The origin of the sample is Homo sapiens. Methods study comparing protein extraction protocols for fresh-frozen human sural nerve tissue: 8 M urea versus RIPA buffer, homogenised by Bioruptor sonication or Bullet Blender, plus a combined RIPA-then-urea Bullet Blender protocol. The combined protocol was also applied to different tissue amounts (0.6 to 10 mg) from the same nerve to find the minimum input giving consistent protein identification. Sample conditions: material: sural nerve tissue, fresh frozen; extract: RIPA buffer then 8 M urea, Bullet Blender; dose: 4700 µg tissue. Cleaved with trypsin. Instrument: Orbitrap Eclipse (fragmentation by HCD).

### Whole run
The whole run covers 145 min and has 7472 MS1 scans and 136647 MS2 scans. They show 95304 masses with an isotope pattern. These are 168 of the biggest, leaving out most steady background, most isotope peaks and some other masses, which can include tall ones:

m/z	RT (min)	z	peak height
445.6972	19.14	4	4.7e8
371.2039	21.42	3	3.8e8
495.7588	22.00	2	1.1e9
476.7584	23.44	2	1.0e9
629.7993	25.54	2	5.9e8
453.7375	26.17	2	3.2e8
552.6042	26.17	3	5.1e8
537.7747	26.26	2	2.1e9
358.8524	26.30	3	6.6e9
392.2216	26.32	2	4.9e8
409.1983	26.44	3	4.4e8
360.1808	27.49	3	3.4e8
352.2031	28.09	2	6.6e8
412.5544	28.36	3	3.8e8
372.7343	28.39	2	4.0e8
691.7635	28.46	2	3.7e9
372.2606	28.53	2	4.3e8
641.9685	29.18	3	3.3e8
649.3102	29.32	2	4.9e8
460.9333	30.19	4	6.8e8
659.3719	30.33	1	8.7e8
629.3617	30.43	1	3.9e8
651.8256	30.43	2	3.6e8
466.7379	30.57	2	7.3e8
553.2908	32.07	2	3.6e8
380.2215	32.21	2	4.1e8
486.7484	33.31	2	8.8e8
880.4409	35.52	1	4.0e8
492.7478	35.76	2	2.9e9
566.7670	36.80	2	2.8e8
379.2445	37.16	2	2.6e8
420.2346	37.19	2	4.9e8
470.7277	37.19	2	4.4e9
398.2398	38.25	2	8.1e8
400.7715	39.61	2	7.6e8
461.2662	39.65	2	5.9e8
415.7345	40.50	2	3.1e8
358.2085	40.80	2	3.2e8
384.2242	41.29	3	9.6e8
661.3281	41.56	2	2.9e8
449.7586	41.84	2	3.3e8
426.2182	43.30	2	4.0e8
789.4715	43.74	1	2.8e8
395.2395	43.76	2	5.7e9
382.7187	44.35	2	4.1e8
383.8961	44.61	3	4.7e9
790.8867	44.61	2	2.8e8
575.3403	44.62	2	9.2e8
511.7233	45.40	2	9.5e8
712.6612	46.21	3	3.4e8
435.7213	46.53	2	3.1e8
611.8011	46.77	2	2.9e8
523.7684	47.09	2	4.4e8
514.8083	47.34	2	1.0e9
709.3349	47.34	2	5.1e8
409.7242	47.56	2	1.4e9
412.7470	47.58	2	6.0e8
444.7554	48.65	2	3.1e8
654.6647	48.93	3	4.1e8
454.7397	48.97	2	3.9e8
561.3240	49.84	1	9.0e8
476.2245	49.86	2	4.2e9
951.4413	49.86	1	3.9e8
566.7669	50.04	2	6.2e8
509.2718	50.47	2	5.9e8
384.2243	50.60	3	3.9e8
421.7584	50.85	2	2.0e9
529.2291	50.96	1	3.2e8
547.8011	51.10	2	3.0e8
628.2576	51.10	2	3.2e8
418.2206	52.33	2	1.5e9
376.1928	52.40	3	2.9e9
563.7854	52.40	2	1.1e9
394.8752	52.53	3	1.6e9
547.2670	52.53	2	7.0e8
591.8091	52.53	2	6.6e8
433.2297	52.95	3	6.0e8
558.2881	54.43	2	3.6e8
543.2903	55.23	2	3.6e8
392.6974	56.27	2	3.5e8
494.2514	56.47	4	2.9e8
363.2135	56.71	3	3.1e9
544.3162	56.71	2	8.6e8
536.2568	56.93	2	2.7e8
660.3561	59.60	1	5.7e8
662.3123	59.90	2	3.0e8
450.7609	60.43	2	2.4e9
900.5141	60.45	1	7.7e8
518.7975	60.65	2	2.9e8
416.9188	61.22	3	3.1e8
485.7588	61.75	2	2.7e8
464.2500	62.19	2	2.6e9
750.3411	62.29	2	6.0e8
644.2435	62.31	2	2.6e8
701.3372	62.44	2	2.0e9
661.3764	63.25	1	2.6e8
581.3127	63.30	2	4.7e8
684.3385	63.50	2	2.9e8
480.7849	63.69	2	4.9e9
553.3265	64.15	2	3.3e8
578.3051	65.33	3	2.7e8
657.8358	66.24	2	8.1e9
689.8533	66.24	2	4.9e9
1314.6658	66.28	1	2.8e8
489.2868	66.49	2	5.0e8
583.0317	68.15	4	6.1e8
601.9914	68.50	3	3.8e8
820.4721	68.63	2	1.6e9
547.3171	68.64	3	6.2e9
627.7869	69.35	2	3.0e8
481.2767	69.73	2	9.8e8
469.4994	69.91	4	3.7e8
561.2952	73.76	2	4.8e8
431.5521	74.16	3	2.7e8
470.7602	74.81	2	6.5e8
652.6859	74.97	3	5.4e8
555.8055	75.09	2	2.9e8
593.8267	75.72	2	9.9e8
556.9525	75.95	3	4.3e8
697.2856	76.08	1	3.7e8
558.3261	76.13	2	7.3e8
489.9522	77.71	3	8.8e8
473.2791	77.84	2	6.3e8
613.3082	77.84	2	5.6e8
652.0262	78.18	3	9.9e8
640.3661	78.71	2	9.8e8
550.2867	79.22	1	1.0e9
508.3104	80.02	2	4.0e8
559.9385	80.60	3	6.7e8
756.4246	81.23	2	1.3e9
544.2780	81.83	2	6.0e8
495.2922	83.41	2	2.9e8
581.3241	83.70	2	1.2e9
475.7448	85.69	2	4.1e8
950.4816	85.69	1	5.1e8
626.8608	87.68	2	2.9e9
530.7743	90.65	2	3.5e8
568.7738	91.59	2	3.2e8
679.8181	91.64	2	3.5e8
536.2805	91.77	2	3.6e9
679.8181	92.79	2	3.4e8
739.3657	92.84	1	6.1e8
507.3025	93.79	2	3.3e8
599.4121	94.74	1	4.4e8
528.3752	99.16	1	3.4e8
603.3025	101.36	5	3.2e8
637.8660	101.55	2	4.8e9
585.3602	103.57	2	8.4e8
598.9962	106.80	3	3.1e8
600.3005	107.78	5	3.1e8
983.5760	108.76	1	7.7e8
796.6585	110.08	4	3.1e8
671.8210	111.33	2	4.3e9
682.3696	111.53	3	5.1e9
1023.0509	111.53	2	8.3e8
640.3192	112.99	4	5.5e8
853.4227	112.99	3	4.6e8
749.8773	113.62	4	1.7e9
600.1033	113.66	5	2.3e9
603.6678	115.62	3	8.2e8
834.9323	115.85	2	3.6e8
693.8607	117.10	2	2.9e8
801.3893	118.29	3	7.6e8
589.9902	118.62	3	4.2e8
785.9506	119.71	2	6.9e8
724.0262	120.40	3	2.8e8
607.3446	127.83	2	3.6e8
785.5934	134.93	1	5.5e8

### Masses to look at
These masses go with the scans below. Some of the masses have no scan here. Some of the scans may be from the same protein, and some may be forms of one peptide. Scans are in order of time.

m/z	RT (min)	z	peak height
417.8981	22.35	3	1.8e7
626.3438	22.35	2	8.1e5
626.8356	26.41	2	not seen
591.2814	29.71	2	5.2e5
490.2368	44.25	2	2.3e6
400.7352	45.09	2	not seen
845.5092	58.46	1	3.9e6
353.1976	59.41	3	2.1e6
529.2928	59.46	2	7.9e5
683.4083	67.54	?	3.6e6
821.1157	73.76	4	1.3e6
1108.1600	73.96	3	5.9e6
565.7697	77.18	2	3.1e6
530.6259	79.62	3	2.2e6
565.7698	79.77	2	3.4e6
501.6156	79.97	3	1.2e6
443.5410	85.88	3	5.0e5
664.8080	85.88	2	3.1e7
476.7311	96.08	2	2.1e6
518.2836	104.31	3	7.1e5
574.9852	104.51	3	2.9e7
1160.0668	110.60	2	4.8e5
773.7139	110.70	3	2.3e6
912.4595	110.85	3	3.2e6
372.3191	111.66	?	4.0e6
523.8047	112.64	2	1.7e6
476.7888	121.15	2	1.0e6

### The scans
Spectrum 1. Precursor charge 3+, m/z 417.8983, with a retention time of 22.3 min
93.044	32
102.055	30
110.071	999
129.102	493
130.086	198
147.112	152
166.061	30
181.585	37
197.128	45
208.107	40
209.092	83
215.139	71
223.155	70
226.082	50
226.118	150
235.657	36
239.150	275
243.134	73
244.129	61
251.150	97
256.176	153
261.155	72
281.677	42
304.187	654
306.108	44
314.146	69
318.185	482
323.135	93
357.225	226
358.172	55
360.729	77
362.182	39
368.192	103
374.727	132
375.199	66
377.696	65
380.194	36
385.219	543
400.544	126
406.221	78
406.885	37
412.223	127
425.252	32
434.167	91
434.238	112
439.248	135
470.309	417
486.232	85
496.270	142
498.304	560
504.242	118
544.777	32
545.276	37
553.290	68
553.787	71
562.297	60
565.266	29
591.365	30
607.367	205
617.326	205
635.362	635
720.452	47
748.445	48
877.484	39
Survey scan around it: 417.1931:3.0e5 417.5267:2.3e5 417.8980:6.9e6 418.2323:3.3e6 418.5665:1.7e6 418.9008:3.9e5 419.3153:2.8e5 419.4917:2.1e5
Fragment assignments: [(147.112, "y1+"), (261.155, "y2+"), (375.199, "y3+"), (504.242, "y4+"), (617.326, "y5+"), (377.696, "y6++"), (434.238, "y7++"), (256.176, "b2+"), (385.219, "b3+"), (498.304, "b4+"), (635.362, "b5+"), (318.185, "b5++"), (748.445, "b6+"), (374.727, "b6++"), (877.484, "b7+"), (439.248, "b7++"), (496.270, "b8++"), (553.290, "b9++"), (129.102, "y1-H2O+"), (130.086, "y1-NH3+"), (244.129, "y2-NH3+"), (358.172, "y3-NH3+"), (486.232, "y4-H2O+"), (239.150, "b2-NH3+"), (368.192, "b3-NH3+"), (544.777, "b9-NH3++"), (357.225, "a3+"), (470.309, "a4+"), (607.367, "a5+"), (720.452, "a6+"), (412.223, "precursor-NH3+++"), (215.139, "int. EI-CO"), (223.155, "int. IH-CO"), (243.134, "int. EI"), (251.150, "int. IH"), (362.182, "int. EIH-H2O"), (380.194, "int. EIH"), (102.055, "imm(E)"), (110.071, "imm(H)"), (545.276, "b9-NH3++ M+1"), (553.787, "b9++ M+1")]
Leading candidate: VREIHLENNK
Probability correct: 99%
Protein: Asporin (ASPN, Q9BXN1)

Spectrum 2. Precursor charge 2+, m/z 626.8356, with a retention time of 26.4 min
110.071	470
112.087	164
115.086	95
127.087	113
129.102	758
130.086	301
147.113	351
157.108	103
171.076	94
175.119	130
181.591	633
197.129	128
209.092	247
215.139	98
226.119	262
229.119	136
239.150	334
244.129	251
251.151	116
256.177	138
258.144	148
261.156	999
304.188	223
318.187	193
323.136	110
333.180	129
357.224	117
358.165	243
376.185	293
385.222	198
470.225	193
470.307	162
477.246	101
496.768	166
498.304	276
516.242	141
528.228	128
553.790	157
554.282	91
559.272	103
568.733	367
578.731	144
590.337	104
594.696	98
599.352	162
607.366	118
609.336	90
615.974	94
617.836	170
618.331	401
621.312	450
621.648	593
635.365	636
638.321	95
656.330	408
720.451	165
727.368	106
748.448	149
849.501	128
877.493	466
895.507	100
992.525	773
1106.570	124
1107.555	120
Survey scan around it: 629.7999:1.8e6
Relative to scan 1, this peptide measures about 0.98 Da heavier. Shared peaks include that scan's b3+, b4+, b5+, b5++, b6+, b7+, y1+ and y2+. Moved by the same mass, divided by the ion's charge: scan 1's b8++ to 496.768, b9++ to 553.790, y3+ to 376.185.
Fragment assignments: [(147.113, "y1+"), (261.156, "y2+"), (376.185, "y3+"), (256.177, "b2+"), (385.222, "b3+"), (498.304, "b4+"), (635.365, "b5+"), (318.187, "b5++"), (748.448, "b6+"), (877.493, "b7+"), (992.525, "b8+"), (496.768, "b8++"), (1106.570, "b9+"), (553.790, "b9++"), (129.102, "y1-H2O+"), (130.086, "y1-NH3+"), (244.129, "y2-NH3+"), (239.150, "b2-NH3+"), (357.224, "a3+"), (720.451, "a6+"), (849.501, "a7+"), (617.836, "precursor-H2O++"), (618.331, "precursor-NH3++"), (251.151, "int. IH"), (358.165, "int. LEN[Deamidated]"), (110.071, "imm(H)"), (112.087, "imm(R-NH3)")]
Leading candidate: VREIHLEN[Deamidated]NK
Probability correct: 99%
Protein: Asporin (ASPN, Q9BXN1)

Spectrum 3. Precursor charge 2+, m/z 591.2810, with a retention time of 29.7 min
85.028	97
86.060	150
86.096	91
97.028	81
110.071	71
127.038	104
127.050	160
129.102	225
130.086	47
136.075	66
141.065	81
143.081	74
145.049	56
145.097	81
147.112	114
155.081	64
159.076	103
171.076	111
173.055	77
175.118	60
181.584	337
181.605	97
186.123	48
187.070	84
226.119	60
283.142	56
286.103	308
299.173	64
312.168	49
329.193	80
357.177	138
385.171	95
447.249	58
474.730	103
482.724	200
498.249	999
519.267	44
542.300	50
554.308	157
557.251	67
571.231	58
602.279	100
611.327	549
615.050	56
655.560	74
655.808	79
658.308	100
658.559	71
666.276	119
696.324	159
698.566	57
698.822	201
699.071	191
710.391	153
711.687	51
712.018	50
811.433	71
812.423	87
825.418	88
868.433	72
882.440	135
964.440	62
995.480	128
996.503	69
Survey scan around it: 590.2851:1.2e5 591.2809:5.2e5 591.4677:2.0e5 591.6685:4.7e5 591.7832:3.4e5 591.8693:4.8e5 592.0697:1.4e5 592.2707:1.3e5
Fragment assignments: [(175.118, "y1+"), (329.193, "y3+"), (554.308, "y5+"), (611.327, "y6+"), (710.391, "y7+"), (825.418, "y8+"), (882.440, "y9+"), (995.480, "y10+"), (498.249, "y10++"), (187.070, "b2+"), (571.231, "b6+"), (312.168, "y3-NH3+"), (159.076, "a2+"), (283.142, "int. GPQ"), (286.103, "int. P[Oxidation]GD"), (385.171, "int. P[Oxidation]GDV")]
Leading candidate: GEP[Oxidation]GDVGPQGPR
Probability correct: 90%
Protein: Collagen alpha-1(V) chain (COL5A1, P20908)

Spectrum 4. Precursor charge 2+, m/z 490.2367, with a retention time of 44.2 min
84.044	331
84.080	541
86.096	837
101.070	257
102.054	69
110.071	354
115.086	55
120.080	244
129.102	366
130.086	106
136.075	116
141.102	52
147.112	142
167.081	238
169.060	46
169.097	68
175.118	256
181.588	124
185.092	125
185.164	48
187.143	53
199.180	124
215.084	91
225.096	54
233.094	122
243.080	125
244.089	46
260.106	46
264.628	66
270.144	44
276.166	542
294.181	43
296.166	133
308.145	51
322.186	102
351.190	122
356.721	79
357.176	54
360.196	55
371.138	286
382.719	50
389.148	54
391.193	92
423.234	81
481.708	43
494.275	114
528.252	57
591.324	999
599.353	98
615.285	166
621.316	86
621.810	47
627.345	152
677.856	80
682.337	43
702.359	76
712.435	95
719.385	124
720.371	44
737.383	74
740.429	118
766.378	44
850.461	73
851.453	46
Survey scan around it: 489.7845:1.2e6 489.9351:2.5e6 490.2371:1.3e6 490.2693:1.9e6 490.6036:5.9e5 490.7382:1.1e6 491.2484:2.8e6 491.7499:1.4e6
Fragment assignments: [(175.118, "y1+"), (322.186, "y2+"), (423.234, "y3+"), (494.275, "y4+"), (591.324, "y5+"), (296.166, "y5++"), (719.385, "y6+"), (360.196, "y6++"), (389.148, "b3+"), (702.359, "y6-NH3+"), (351.190, "y6-H2O++"), (243.080, "b2-H2O+"), (371.138, "b3-H2O+"), (102.054, "a1+"), (233.094, "a2+"), (270.144, "int. PAT"), (84.044, "imm(E-H2O)"), (101.070, "imm(Q)"), (120.080, "imm(F)")]
Leading candidate: EMQPATFR
Probability correct: 99%
Protein: Asporin (ASPN, Q9BXN1)

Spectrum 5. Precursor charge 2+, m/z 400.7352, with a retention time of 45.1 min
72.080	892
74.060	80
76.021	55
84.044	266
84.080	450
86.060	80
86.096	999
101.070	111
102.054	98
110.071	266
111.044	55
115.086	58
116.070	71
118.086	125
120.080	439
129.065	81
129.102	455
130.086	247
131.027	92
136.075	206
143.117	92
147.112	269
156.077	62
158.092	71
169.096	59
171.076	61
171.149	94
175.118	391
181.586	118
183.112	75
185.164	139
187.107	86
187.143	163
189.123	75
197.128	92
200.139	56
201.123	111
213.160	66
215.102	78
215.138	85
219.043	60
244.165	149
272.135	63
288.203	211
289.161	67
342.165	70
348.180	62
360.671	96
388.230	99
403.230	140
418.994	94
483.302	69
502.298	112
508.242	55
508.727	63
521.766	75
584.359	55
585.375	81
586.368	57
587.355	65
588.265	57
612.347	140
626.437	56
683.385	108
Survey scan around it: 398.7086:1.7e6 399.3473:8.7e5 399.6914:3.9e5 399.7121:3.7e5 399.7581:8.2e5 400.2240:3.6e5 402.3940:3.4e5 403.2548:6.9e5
Fragment assignments: no ion series assigned
Leading candidate: none found

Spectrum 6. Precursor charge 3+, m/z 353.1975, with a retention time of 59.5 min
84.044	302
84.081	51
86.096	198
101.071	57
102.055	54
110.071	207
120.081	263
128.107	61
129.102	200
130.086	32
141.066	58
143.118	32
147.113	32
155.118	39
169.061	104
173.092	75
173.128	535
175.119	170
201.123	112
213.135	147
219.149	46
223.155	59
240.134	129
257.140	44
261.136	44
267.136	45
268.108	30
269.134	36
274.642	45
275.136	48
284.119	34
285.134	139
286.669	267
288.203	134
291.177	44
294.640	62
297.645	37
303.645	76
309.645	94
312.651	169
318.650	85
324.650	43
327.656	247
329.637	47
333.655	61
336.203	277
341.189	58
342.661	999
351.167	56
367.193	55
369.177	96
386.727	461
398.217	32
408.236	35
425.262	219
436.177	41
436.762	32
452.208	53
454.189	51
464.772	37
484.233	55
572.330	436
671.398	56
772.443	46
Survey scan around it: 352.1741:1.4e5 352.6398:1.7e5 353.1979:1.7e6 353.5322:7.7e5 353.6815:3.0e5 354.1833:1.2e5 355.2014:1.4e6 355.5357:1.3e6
Fragment assignments: [(175.119, "y1+"), (288.203, "y2+"), (425.262, "y3+"), (213.135, "y3++"), (572.330, "y4+"), (286.669, "y4++"), (671.398, "y5+"), (336.203, "y5++"), (772.443, "y6+"), (386.727, "y6++"), (291.177, "y7+++"), (464.772, "y8++"), (408.236, "y3-NH3+"), (169.061, "b2-H2O+"), (369.177, "b4-H2O+"), (102.055, "a1+"), (173.128, "int. VT-CO"), (201.123, "int. VT"), (257.140, "int. FH-CO"), (285.134, "int. FH"), (398.217, "int. FHI"), (84.044, "imm(E-H2O)"), (86.096, "imm(L/I)"), (110.071, "imm(H)"), (120.081, "imm(F)")]
Leading candidate: EGVTVFHIR
Probability correct: 99%
Protein: Asporin (ASPN, Q9BXN1)

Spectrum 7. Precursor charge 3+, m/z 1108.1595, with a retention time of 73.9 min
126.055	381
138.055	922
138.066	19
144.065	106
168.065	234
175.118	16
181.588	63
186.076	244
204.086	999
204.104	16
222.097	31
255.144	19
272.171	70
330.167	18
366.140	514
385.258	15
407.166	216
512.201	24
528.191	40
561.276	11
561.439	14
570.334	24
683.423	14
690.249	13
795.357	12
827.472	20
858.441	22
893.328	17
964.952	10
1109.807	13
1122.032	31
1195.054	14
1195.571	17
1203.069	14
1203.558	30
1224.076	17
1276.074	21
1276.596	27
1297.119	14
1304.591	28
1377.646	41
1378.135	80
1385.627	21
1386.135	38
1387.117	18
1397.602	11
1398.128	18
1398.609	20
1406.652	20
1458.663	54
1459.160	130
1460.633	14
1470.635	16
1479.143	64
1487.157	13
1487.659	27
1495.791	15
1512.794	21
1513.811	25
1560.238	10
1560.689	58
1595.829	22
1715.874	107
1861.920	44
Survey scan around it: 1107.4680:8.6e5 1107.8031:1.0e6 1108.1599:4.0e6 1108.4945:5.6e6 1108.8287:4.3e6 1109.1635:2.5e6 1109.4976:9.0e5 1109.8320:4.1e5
Fragment assignments: [(175.118, "y1+"), (272.171, "y2+"), (385.258, "y3+"), (570.334, "y5+"), (683.423, "y6+"), (827.472, "y8+"), (330.167, "b3+"), (255.144, "y2-NH3+"), (138.055, "oxonium HexNAc fragment"), (144.065, "oxonium HexNAc fragment"), (168.065, "oxonium HexNAc-2H2O"), (186.076, "oxonium HexNAc-H2O"), (204.086, "oxonium HexNAc"), (366.140, "oxonium HexHexNAc"), (512.201, "oxonium HexHexNAcFuc"), (528.191, "oxonium Hex2HexNAc"), (858.441, "Y1++"), (1122.032, "Y4++"), (1203.069, "Y5++"), (1512.794, "Y0+"), (1715.874, "Y1+"), (1861.920, "Y1+Fuc+")]
Leading candidate: ITDIEN[Glycan:HexNAc5Hex4Fuc1]GSLANIPR
Probability correct: 90%
Protein: Asporin (ASPN, Q9BXN1)

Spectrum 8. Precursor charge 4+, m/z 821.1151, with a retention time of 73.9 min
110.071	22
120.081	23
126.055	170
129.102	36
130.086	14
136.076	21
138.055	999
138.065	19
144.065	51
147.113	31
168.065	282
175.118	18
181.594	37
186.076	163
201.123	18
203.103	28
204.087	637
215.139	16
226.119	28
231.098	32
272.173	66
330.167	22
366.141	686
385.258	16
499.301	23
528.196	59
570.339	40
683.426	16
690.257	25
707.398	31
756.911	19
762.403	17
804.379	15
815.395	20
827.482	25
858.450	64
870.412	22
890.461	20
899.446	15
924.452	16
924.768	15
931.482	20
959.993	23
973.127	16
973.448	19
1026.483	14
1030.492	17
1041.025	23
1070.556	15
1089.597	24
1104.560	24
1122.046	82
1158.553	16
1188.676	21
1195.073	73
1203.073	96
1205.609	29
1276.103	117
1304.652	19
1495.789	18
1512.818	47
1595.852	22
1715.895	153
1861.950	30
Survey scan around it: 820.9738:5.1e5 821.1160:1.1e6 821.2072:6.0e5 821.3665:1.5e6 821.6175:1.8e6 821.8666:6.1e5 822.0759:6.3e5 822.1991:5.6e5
Fragment assignments: [(175.118, "y1+"), (272.173, "y2+"), (385.258, "y3+"), (499.301, "y4+"), (570.339, "y5+"), (683.426, "y6+"), (827.482, "y8+"), (1070.556, "y10+"), (215.139, "b2+"), (330.167, "b3+"), (138.055, "oxonium HexNAc fragment"), (144.065, "oxonium HexNAc fragment"), (168.065, "oxonium HexNAc-2H2O"), (186.076, "oxonium HexNAc-H2O"), (204.087, "oxonium HexNAc"), (366.141, "oxonium HexHexNAc"), (528.196, "oxonium Hex2HexNAc"), (756.911, "Y0++"), (858.450, "Y1++"), (931.482, "Y1+Fuc++"), (959.993, "Y2++"), (1041.025, "Y3++"), (1122.046, "Y4++"), (1203.073, "Y5++"), (1512.818, "Y0+"), (1715.895, "Y1+"), (1861.950, "Y1+Fuc+"), (201.123, "int. SL")]
Leading candidate: ITDIEN[Glycan:HexNAc4Hex5Fuc1]GSLANIPR
Probability correct: 90%
Protein: Asporin (ASPN, Q9BXN1)

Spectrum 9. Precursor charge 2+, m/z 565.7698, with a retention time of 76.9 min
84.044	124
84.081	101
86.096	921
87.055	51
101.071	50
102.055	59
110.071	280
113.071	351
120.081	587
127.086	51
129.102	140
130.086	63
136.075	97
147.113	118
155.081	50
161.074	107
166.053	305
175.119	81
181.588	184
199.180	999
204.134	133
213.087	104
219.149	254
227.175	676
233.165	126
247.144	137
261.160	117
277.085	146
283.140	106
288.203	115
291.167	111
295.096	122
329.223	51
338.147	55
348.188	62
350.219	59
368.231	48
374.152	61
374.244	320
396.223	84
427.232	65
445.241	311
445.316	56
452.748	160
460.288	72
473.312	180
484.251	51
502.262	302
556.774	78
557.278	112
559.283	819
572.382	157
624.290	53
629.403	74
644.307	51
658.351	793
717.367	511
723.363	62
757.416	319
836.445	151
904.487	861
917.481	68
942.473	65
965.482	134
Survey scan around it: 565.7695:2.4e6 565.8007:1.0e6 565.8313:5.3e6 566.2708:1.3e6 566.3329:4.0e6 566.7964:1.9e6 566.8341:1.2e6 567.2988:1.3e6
Fragment assignments: [(166.053, "y1+"), (295.096, "y2+"), (644.307, "y5+"), (942.473, "y8+"), (374.152, "b4+"), (624.290, "b6+"), (723.363, "b7+"), (836.445, "b8+"), (965.482, "b9+"), (277.085, "y2-H2O+"), (161.074, "a2+"), (84.044, "imm(E-H2O)"), (86.096, "imm(L/I)"), (87.055, "imm(N)"), (102.055, "imm(E)"), (110.071, "imm(H)")]
Leading candidate: GMNALHVLEM[Oxidation]
Probability correct: 90%
Protein: Asporin (ASPN, Q9BXN1)

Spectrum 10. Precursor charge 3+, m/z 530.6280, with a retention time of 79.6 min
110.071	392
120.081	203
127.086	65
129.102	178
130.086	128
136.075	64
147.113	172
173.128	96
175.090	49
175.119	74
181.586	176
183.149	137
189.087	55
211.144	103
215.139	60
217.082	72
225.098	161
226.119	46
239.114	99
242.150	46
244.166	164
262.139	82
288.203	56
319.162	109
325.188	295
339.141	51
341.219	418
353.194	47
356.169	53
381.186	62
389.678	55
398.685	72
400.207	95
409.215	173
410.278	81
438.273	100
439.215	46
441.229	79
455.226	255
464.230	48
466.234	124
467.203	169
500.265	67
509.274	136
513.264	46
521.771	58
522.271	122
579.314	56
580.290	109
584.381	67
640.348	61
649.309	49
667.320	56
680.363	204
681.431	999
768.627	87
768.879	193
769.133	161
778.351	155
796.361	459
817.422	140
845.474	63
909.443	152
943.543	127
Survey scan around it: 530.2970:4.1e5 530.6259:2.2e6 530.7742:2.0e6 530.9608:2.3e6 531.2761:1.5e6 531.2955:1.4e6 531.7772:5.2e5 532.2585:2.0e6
Fragment assignments: [(147.113, "y1+"), (244.166, "y2+"), (584.381, "y5+"), (681.431, "y6+"), (341.219, "y6++"), (225.098, "b2+"), (339.141, "b3+"), (467.203, "b4+"), (580.290, "b5+"), (667.320, "b6+"), (796.361, "b7+"), (398.685, "b7++"), (909.443, "b8+"), (455.226, "b8++"), (129.102, "y1-H2O+"), (130.086, "y1-NH3+"), (649.309, "b6-H2O+"), (778.351, "b7-H2O+"), (389.678, "b7-H2O++"), (183.149, "int. IP-CO"), (189.087, "int. SE-CO"), (211.144, "int. IP"), (217.082, "int. SE"), (242.150, "int. QL"), (325.188, "int. PLN"), (438.273, "int. IPLN"), (110.071, "imm(H)")]
Leading candidate: SHNQLSEIPLNLPK
Probability correct: 99%
Protein: Asporin (ASPN, Q9BXN1)

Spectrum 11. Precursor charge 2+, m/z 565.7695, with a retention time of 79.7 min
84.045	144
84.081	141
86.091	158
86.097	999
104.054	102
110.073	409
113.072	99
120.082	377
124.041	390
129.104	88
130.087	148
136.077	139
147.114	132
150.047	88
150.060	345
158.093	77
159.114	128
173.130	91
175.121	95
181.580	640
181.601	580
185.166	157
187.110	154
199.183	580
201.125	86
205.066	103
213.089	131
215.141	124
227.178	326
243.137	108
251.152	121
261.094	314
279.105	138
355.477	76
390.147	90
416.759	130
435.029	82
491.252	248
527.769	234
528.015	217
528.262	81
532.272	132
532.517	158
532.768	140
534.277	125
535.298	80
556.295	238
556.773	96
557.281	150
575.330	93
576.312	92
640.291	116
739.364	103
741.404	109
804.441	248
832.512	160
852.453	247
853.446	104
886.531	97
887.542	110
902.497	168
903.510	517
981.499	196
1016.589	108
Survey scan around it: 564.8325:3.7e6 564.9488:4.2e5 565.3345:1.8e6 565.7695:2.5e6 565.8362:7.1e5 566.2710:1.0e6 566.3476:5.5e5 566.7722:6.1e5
Fragment assignments: [(150.060, "y1+"), (279.105, "y2+"), (491.252, "y4+"), (741.404, "y6+"), (205.066, "b2+"), (390.147, "b4+"), (640.291, "b6+"), (739.364, "b7+"), (852.453, "b8+"), (981.499, "b9+"), (261.094, "y2-H2O+"), (528.262, "y9-H2O++"), (556.773, "precursor-H2O++"), (84.045, "imm(E-H2O)"), (86.097, "imm(L/I)"), (104.054, "imm(M)"), (110.073, "imm(H)")]
Leading candidate: GM[Oxidation]NALHVLEM
Probability correct: 99%
Protein: Asporin (ASPN, Q9BXN1)

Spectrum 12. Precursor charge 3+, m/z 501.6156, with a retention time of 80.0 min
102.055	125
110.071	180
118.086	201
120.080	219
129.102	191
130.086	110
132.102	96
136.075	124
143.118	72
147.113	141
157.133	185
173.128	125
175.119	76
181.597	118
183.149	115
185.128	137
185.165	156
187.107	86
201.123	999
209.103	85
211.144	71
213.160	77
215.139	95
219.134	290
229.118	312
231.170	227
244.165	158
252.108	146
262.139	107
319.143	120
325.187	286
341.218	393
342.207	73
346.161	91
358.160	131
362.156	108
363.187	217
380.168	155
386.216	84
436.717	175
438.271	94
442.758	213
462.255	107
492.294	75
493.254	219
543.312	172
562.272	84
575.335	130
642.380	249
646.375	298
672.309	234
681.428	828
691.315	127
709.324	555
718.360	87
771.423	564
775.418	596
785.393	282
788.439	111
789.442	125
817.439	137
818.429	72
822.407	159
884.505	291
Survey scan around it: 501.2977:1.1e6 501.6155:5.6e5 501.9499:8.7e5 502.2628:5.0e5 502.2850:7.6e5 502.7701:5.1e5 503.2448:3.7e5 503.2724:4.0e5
Against scan 10, the neutral mass is about 87.04 Da lighter. The peaks in common include scan 10's y1+, y2+, y6+ and y6++. Moved by the same mass: that scan's b3+ to 252.108 (b2+ here), b4+ to 380.168 (b3+ here), b5+ to 493.254 (b4+ here), b7+ to 709.324 (b6+ here), b8+ to 822.407 (b7+ here).
Fragment assignments: [(147.113, "y1+"), (244.165, "y2+"), (681.428, "y6+"), (341.218, "y6++"), (252.108, "b2+"), (380.168, "b3+"), (493.254, "b4+"), (709.324, "b6+"), (822.407, "b7+"), (129.102, "y1-H2O+"), (130.086, "y1-NH3+"), (362.156, "b3-H2O+"), (562.272, "b5-H2O+"), (691.315, "b6-H2O+"), (346.161, "b6-H2O++"), (325.187, "int. PLN"), (438.271, "int. IPLN"), (102.055, "imm(E)"), (110.071, "imm(H)")]
Leading candidate: HNQLSEIPLNLPK
Probability correct: 99%
Protein: Asporin (ASPN, Q9BXN1)

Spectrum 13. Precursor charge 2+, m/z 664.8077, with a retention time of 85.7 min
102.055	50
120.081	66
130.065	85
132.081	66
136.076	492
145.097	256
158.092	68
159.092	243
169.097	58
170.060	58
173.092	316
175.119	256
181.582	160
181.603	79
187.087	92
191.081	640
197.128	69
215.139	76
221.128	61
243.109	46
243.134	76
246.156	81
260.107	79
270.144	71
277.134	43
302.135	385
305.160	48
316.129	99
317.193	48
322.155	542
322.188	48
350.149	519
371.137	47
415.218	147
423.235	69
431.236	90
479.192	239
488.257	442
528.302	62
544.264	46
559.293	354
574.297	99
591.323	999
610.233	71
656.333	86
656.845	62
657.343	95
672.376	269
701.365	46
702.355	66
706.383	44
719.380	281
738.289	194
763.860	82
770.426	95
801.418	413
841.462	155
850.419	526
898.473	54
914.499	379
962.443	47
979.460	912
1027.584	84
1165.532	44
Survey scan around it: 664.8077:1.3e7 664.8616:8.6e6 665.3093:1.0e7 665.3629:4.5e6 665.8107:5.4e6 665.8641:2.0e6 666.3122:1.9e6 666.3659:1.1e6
Against scan 4, this peptide measures about 349.14 Da heavier. Recurring here: scan 4's y1+, y2+, y3+, y5+ and y6+. Shifted by that mass: scan 4's b3+ to 738.289 (b5+ here).
Fragment assignments: [(175.119, "y1+"), (322.188, "y2+"), (423.235, "y3+"), (591.323, "y5+"), (719.380, "y6+"), (850.419, "y7+"), (979.460, "y8+"), (1165.532, "y9+"), (350.149, "b2+"), (479.192, "b3+"), (610.233, "b4+"), (738.289, "b5+"), (158.092, "y1-NH3+"), (305.160, "y2-NH3+"), (574.297, "y5-NH3+"), (701.365, "y6-H2O+"), (702.355, "y6-NH3+"), (962.443, "y8-NH3+"), (322.155, "a2+"), (145.097, "int. AT-CO"), (169.097, "int. PA"), (173.092, "int. AT"), (260.107, "int. MQ"), (270.144, "int. PAT"), (316.129, "int. WE"), (102.055, "imm(E)"), (120.081, "imm(F)"), (136.076, "imm(Y)"), (159.092, "imm(W)")]
Leading candidate: YWEMQPATFR
Probability correct: 99%
Protein: Asporin (ASPN, Q9BXN1)

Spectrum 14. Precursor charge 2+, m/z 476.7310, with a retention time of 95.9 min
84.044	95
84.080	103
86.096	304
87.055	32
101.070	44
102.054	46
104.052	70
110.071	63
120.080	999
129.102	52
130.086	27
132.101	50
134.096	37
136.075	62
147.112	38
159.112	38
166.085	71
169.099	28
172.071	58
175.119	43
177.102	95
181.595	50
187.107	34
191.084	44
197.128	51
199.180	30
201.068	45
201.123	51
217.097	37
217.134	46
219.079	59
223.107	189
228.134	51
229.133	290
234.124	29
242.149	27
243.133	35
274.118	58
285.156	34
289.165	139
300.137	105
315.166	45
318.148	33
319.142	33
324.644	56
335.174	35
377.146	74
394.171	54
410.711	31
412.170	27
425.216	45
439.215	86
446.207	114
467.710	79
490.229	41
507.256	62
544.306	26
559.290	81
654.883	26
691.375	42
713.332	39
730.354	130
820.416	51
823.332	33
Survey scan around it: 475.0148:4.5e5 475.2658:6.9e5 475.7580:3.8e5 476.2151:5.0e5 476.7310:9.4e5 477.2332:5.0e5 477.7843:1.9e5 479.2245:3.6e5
Fragment assignments: [(223.107, "y2+"), (394.171, "y4+"), (507.256, "y5+"), (219.079, "b2+"), (318.148, "b3+"), (446.207, "b4+"), (559.290, "b5+"), (730.354, "b7+"), (319.142, "y3-H2O+"), (377.146, "y4-NH3+"), (490.229, "y5-NH3+"), (201.068, "b2-H2O+"), (300.137, "b3-H2O+"), (713.332, "b7-NH3+"), (191.084, "a2+"), (159.112, "int. SV-CO"), (169.099, "int. SV-H2O"), (172.071, "int. GN"), (187.107, "int. SV"), (228.134, "int. VQ"), (242.149, "int. QL"), (285.156, "int. LGN"), (315.166, "int. SVQ"), (84.044, "imm(Q-NH3)"), (86.096, "imm(L/I)"), (87.055, "imm(N)"), (101.070, "imm(Q)"), (104.052, "imm(M)"), (120.080, "imm(F)")]
Leading candidate: MSVQLGNFG
Probability correct: 98%
Protein: Asporin (ASPN, Q9BXN1)

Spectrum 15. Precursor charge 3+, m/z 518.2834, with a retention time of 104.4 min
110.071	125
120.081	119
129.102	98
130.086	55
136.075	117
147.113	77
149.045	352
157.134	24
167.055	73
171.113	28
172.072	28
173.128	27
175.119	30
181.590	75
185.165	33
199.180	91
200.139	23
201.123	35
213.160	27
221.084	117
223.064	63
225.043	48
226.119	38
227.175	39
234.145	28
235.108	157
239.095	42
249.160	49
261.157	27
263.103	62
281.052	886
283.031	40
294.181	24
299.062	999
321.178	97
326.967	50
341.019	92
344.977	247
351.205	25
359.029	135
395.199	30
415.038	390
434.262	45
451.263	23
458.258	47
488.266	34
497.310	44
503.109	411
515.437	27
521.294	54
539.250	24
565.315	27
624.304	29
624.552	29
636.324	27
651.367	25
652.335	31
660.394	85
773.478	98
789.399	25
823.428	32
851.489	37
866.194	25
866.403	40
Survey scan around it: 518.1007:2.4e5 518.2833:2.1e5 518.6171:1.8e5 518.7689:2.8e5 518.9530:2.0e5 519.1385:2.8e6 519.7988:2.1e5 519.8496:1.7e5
Fragment assignments: [(147.113, "y1+"), (261.157, "y2+"), (539.250, "y4+"), (652.335, "y5+"), (789.399, "y6+"), (395.199, "y6++"), (651.367, "b6+"), (451.263, "b8++"), (565.315, "b10++"), (129.102, "y1-H2O+"), (130.086, "y1-NH3+"), (110.071, "imm(H)"), (136.075, "imm(Y)")]
Leading candidate: PPTLLELHLDYNK
Probability correct: 55%
Protein: Asporin (ASPN, Q9BXN1), if the peptide is right

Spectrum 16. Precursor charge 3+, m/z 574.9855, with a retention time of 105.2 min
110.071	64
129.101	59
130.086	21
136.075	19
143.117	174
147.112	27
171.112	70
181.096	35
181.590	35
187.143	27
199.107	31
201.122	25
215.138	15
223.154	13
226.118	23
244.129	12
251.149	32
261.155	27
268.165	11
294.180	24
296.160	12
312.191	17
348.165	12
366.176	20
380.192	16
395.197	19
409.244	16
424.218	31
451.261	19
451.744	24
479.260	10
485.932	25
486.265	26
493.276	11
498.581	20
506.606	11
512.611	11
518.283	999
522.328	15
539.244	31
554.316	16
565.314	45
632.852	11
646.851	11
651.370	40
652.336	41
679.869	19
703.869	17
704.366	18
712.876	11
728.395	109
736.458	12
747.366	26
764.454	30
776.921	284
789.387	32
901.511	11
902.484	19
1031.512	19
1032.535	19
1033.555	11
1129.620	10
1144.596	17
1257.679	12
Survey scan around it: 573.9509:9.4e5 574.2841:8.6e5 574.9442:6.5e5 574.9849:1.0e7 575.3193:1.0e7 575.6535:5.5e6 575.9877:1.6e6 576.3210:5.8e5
Fragment assignments: [(147.112, "y1+"), (261.155, "y2+"), (424.218, "y3+"), (539.244, "y4+"), (789.387, "y6+"), (395.197, "y6++"), (451.744, "y7++"), (1031.512, "y8+"), (1144.596, "y9+"), (1257.679, "y10+"), (679.869, "y11++"), (728.395, "y12++"), (485.932, "y12+++"), (776.921, "y13++"), (518.283, "y13+++"), (171.112, "b2+"), (268.165, "b3+"), (129.101, "y1-H2O+"), (130.086, "y1-NH3+"), (244.129, "y2-NH3+"), (143.117, "a2+"), (294.180, "int. PTL-H2O"), (296.160, "int. PPT"), (312.191, "int. PTL"), (366.176, "int. HLD"), (380.192, "int. ELH"), (409.244, "int. LPPT"), (479.260, "int. LHLD"), (493.276, "int. LELH"), (522.328, "int. PPTLL"), (554.316, "int. PTLLE"), (651.370, "int. PPTLLE"), (110.071, "imm(H)"), (136.075, "imm(Y)"), (486.265, "y12+++ M+1")]
Leading candidate: GLPPTLLELHLDYNK
Probability correct: 99%
Protein: Asporin (ASPN, Q9BXN1)

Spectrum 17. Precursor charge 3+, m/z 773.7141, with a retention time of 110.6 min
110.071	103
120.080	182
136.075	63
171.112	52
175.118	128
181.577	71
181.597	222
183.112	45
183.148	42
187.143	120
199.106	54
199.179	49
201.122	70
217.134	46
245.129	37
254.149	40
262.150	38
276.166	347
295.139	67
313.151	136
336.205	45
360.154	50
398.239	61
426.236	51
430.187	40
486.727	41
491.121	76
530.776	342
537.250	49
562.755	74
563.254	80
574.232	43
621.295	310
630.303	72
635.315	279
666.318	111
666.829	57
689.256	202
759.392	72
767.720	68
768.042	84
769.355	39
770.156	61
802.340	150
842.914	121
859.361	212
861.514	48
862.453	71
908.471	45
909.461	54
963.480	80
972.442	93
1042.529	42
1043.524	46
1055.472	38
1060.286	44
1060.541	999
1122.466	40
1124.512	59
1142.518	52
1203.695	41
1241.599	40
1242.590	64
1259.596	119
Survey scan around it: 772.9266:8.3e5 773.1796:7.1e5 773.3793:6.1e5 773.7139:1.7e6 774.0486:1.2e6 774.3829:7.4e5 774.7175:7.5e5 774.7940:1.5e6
Fragment assignments: [(175.118, "y1+"), (276.166, "y2+"), (635.315, "y5+"), (862.453, "y7+"), (963.480, "y8+"), (1060.541, "y9+"), (530.776, "y9++"), (759.392, "y14++"), (336.205, "b3+"), (574.232, "b5+"), (689.256, "b6+"), (802.340, "b7+"), (859.361, "b8+"), (430.187, "b8++"), (972.442, "b9+"), (486.727, "b9++"), (537.250, "b10++"), (1259.596, "b12+"), (630.303, "b12++"), (842.914, "b16++"), (1042.529, "y9-H2O+"), (1043.524, "y9-NH3+"), (908.471, "y17-NH3++"), (1055.472, "b10-H2O+"), (1142.518, "b11-H2O+"), (1241.599, "b12-H2O+"), (621.295, "b12-H2O++"), (767.720, "precursor-H2O+++"), (768.042, "precursor-NH3+++"), (171.112, "int. LG"), (199.106, "int. PT"), (217.134, "int. PF-CO"), (245.129, "int. PF"), (295.139, "int. PTN-H2O"), (313.151, "int. PTN"), (360.154, "int. PFD"), (426.236, "int. PTNI"), (491.121, "int. HC[Trioxidation]SD"), (110.071, "imm(H)"), (120.080, "imm(F)")]
Leading candidate: VVHC[Trioxidation]SDLGLTSVPTNIPFDTR
Probability correct: 85%
Protein: Asporin (ASPN, Q9BXN1)

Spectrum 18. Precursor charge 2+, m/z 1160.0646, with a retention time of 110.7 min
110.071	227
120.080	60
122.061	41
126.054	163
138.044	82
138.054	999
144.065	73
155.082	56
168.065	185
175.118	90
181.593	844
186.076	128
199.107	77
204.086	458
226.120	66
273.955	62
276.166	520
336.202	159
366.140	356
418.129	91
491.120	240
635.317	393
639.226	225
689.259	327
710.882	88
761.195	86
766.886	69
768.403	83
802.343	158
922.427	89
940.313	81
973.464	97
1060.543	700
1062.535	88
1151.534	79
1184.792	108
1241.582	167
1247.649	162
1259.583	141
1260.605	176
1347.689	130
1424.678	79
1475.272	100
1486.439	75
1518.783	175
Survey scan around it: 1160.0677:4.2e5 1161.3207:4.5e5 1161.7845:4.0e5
Fragment assignments: [(175.118, "y1+"), (276.166, "y2+"), (635.317, "y5+"), (1060.543, "y9+"), (1347.689, "y12+"), (336.202, "b3+"), (689.259, "b6+"), (802.343, "b7+"), (1259.583, "b12+"), (1241.582, "b12-H2O+"), (1151.534, "precursor-NH3++"), (491.120, "int. HC[Trioxidation]SD"), (110.071, "imm(H)"), (120.080, "imm(F)")]
Leading candidate: VVHC[Trioxidation]SDLGLTSVPTNIPFDTR
Probability correct: 40%
Protein: Asporin (ASPN, Q9BXN1), if the peptide is right

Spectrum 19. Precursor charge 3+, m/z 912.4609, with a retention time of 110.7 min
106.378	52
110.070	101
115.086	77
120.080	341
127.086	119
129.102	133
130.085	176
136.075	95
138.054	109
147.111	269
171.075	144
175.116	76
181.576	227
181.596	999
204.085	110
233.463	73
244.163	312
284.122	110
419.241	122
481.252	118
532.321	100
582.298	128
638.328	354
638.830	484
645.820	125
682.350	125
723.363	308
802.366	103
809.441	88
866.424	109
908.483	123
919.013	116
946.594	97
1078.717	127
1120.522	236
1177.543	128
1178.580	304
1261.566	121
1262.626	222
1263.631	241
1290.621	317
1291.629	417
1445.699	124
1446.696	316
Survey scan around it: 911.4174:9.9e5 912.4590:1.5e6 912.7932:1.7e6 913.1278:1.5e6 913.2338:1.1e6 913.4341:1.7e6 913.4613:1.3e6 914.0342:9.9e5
Fragment assignments: [(175.116, "y1+"), (419.241, "y3+"), (532.321, "y4+"), (1178.580, "y10+"), (638.328, "y11++"), (1445.699, "y13+"), (723.363, "y13++"), (171.075, "b2+"), (284.122, "b3+"), (1120.522, "b12+"), (1177.543, "b13+"), (1290.621, "b14+"), (645.820, "b14++"), (120.080, "imm(F)"), (638.830, "y11++ M+1"), (1291.629, "b14+ M+1")]
Leading candidate: GP[Oxidation]P[Oxidation]GRP[Oxidation]GLPGADGLP[Oxidation]GPPGTM[Oxidation]LMLPFR
Probability correct: 20%
Also possible: GPP[Oxidation]GRP[Oxidation]GLP[Oxidation]GADGLPGP[Oxidation]PGTM[Oxidation]LMLPFR 5%
The doubt is over which residue is modified.
Protein: Collagen alpha-1(V) chain (COL5A1, P20908) (or a close relative), if the peptide is right

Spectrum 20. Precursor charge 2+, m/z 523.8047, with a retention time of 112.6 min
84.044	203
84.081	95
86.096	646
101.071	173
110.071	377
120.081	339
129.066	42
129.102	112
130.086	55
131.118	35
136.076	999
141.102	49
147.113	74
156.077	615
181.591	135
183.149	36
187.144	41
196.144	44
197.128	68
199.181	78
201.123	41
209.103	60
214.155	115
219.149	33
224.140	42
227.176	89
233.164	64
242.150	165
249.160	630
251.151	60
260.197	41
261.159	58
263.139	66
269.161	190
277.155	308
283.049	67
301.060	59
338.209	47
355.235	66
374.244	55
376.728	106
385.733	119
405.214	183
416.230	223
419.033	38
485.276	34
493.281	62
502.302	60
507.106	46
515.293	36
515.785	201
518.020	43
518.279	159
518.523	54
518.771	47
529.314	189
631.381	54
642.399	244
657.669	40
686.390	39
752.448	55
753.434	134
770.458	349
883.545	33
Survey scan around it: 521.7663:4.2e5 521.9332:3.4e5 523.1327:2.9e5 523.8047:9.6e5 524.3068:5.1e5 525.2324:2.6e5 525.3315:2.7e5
Fragment assignments: [(156.077, "y1+"), (269.161, "y2+"), (416.230, "y3+"), (529.314, "y4+"), (642.399, "y5+"), (770.458, "y6+"), (385.733, "y6++"), (883.545, "y7+"), (277.155, "b2+"), (405.214, "b3+"), (631.381, "b5+"), (251.151, "y2-H2O+"), (753.434, "y6-NH3+"), (249.160, "a2+"), (515.293, "precursor-NH3++"), (199.181, "int. II-CO"), (214.155, "int. LQ-CO"), (227.176, "int. II"), (233.164, "int. IF-CO"), (242.150, "int. LQ"), (261.159, "int. IF"), (355.235, "int. LQI"), (374.244, "int. IIF"), (502.302, "int. QIIF"), (84.044, "imm(Q-NH3)"), (86.096, "imm(L/I)"), (101.071, "imm(Q)"), (110.071, "imm(H)"), (120.081, "imm(F)"), (136.076, "imm(Y)")]
Leading candidate: YLQIIFLH
Probability correct: 99%
Protein: Asporin (ASPN, Q9BXN1)

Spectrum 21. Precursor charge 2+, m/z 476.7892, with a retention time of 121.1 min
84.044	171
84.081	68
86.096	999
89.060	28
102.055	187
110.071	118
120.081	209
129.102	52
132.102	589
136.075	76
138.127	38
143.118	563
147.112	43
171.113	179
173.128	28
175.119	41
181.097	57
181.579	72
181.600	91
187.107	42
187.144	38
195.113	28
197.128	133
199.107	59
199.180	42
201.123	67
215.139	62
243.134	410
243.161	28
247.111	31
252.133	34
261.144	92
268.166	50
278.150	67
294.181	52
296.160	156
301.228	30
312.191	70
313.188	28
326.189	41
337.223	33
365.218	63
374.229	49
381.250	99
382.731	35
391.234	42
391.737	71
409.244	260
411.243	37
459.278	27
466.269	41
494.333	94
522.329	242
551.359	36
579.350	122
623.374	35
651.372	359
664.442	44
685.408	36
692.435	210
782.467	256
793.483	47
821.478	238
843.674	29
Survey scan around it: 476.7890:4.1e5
Compared with scan 16, the neutral mass is about 770.37 Da lighter. Shared peaks include that scan's b2+ and b3+. Moved by the same mass: that scan's y8+ to 261.144 (y2+ here), y9+ to 374.229 (y3+ here).
Fragment assignments: [(132.102, "y1+"), (261.144, "y2+"), (374.229, "y3+"), (685.408, "y6+"), (782.467, "y7+"), (171.113, "b2+"), (268.166, "b3+"), (365.218, "b4+"), (466.269, "b5+"), (579.350, "b6+"), (692.435, "b7+"), (821.478, "b8+"), (243.134, "y2-H2O+"), (143.118, "a2+"), (337.223, "a4+"), (551.359, "a6+"), (664.442, "a7+"), (793.483, "a8+"), (181.097, "int. PT-H2O"), (187.144, "int. TL-CO"), (195.113, "int. PP"), (197.128, "int. TL-H2O"), (199.107, "int. PT"), (215.139, "int. TL"), (278.150, "int. PPT-H2O"), (294.181, "int. PTL-H2O"), (296.160, "int. PPT"), (312.191, "int. PTL"), (409.244, "int. LPPT"), (522.329, "int. PPTLL"), (651.372, "int. PPTLLE"), (84.044, "imm(E-H2O)"), (86.096, "imm(L/I)"), (102.055, "imm(E)")]
Leading candidate: GLPPTLLEL
Probability correct: 99%
Protein: Asporin (ASPN, Q9BXN1)

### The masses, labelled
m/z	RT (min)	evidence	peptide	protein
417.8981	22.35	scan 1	VREIHLENNK	ASPN
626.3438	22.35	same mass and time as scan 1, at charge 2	VREIHLENNK	ASPN
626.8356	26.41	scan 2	VREIHLEN[Deamidated]NK	ASPN
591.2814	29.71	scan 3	GEP[Oxidation]GDVGPQGPR	COL5A1
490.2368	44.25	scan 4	EMQPATFR	ASPN
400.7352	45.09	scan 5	unassigned	-
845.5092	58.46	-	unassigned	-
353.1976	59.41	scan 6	EGVTVFHIR	ASPN
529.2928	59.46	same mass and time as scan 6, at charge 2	EGVTVFHIR	ASPN
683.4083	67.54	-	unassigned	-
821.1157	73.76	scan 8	ITDIEN[Glycan:HexNAc4Hex5Fuc1]GSLANIPR	ASPN
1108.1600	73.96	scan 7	ITDIEN[Glycan:HexNAc5Hex4Fuc1]GSLANIPR	ASPN
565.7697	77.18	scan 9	GMNALHVLEM[Oxidation]	ASPN
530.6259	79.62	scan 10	SHNQLSEIPLNLPK	ASPN
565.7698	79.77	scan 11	GM[Oxidation]NALHVLEM	ASPN
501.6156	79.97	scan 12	HNQLSEIPLNLPK	ASPN
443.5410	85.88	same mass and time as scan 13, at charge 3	YWEMQPATFR	ASPN
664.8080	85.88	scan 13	YWEMQPATFR	ASPN
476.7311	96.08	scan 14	MSVQLGNFG	ASPN
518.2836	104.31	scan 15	PPTLLELHLDYNK (uncertain)	ASPN, if the peptide is right
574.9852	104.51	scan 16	GLPPTLLELHLDYNK	ASPN
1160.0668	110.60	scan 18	VVHC[Trioxidation]SDLGLTSVPTNIPFDTR (only a guess)	ASPN, if the peptide is right
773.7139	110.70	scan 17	VVHC[Trioxidation]SDLGLTSVPTNIPFDTR	ASPN
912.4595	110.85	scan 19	GP[Oxidation]P[Oxidation]GRP[Oxidation]GLPGADGLP[Oxidation]GPPGTM[Oxidation]LMLPFR (only a guess)	COL5A1 (or a close relative), if the peptide is right
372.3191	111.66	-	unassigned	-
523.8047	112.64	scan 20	YLQIIFLH	ASPN
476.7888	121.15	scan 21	GLPPTLLEL	ASPN

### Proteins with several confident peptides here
- Scans 1, 2, 4, 6, 7, 8, 9, 10, 11, 12, 13, 14, 16, 17, 20 and 21: 13 peptides of Asporin (ASPN, Q9BXN1). These scans cover residues 85-105, 158-171, 193-202, 218-226, 238-252, 277-300, 313-320, 356-365 and 371-379 of its 380 residues. Scans 15 and 18 may belong here too.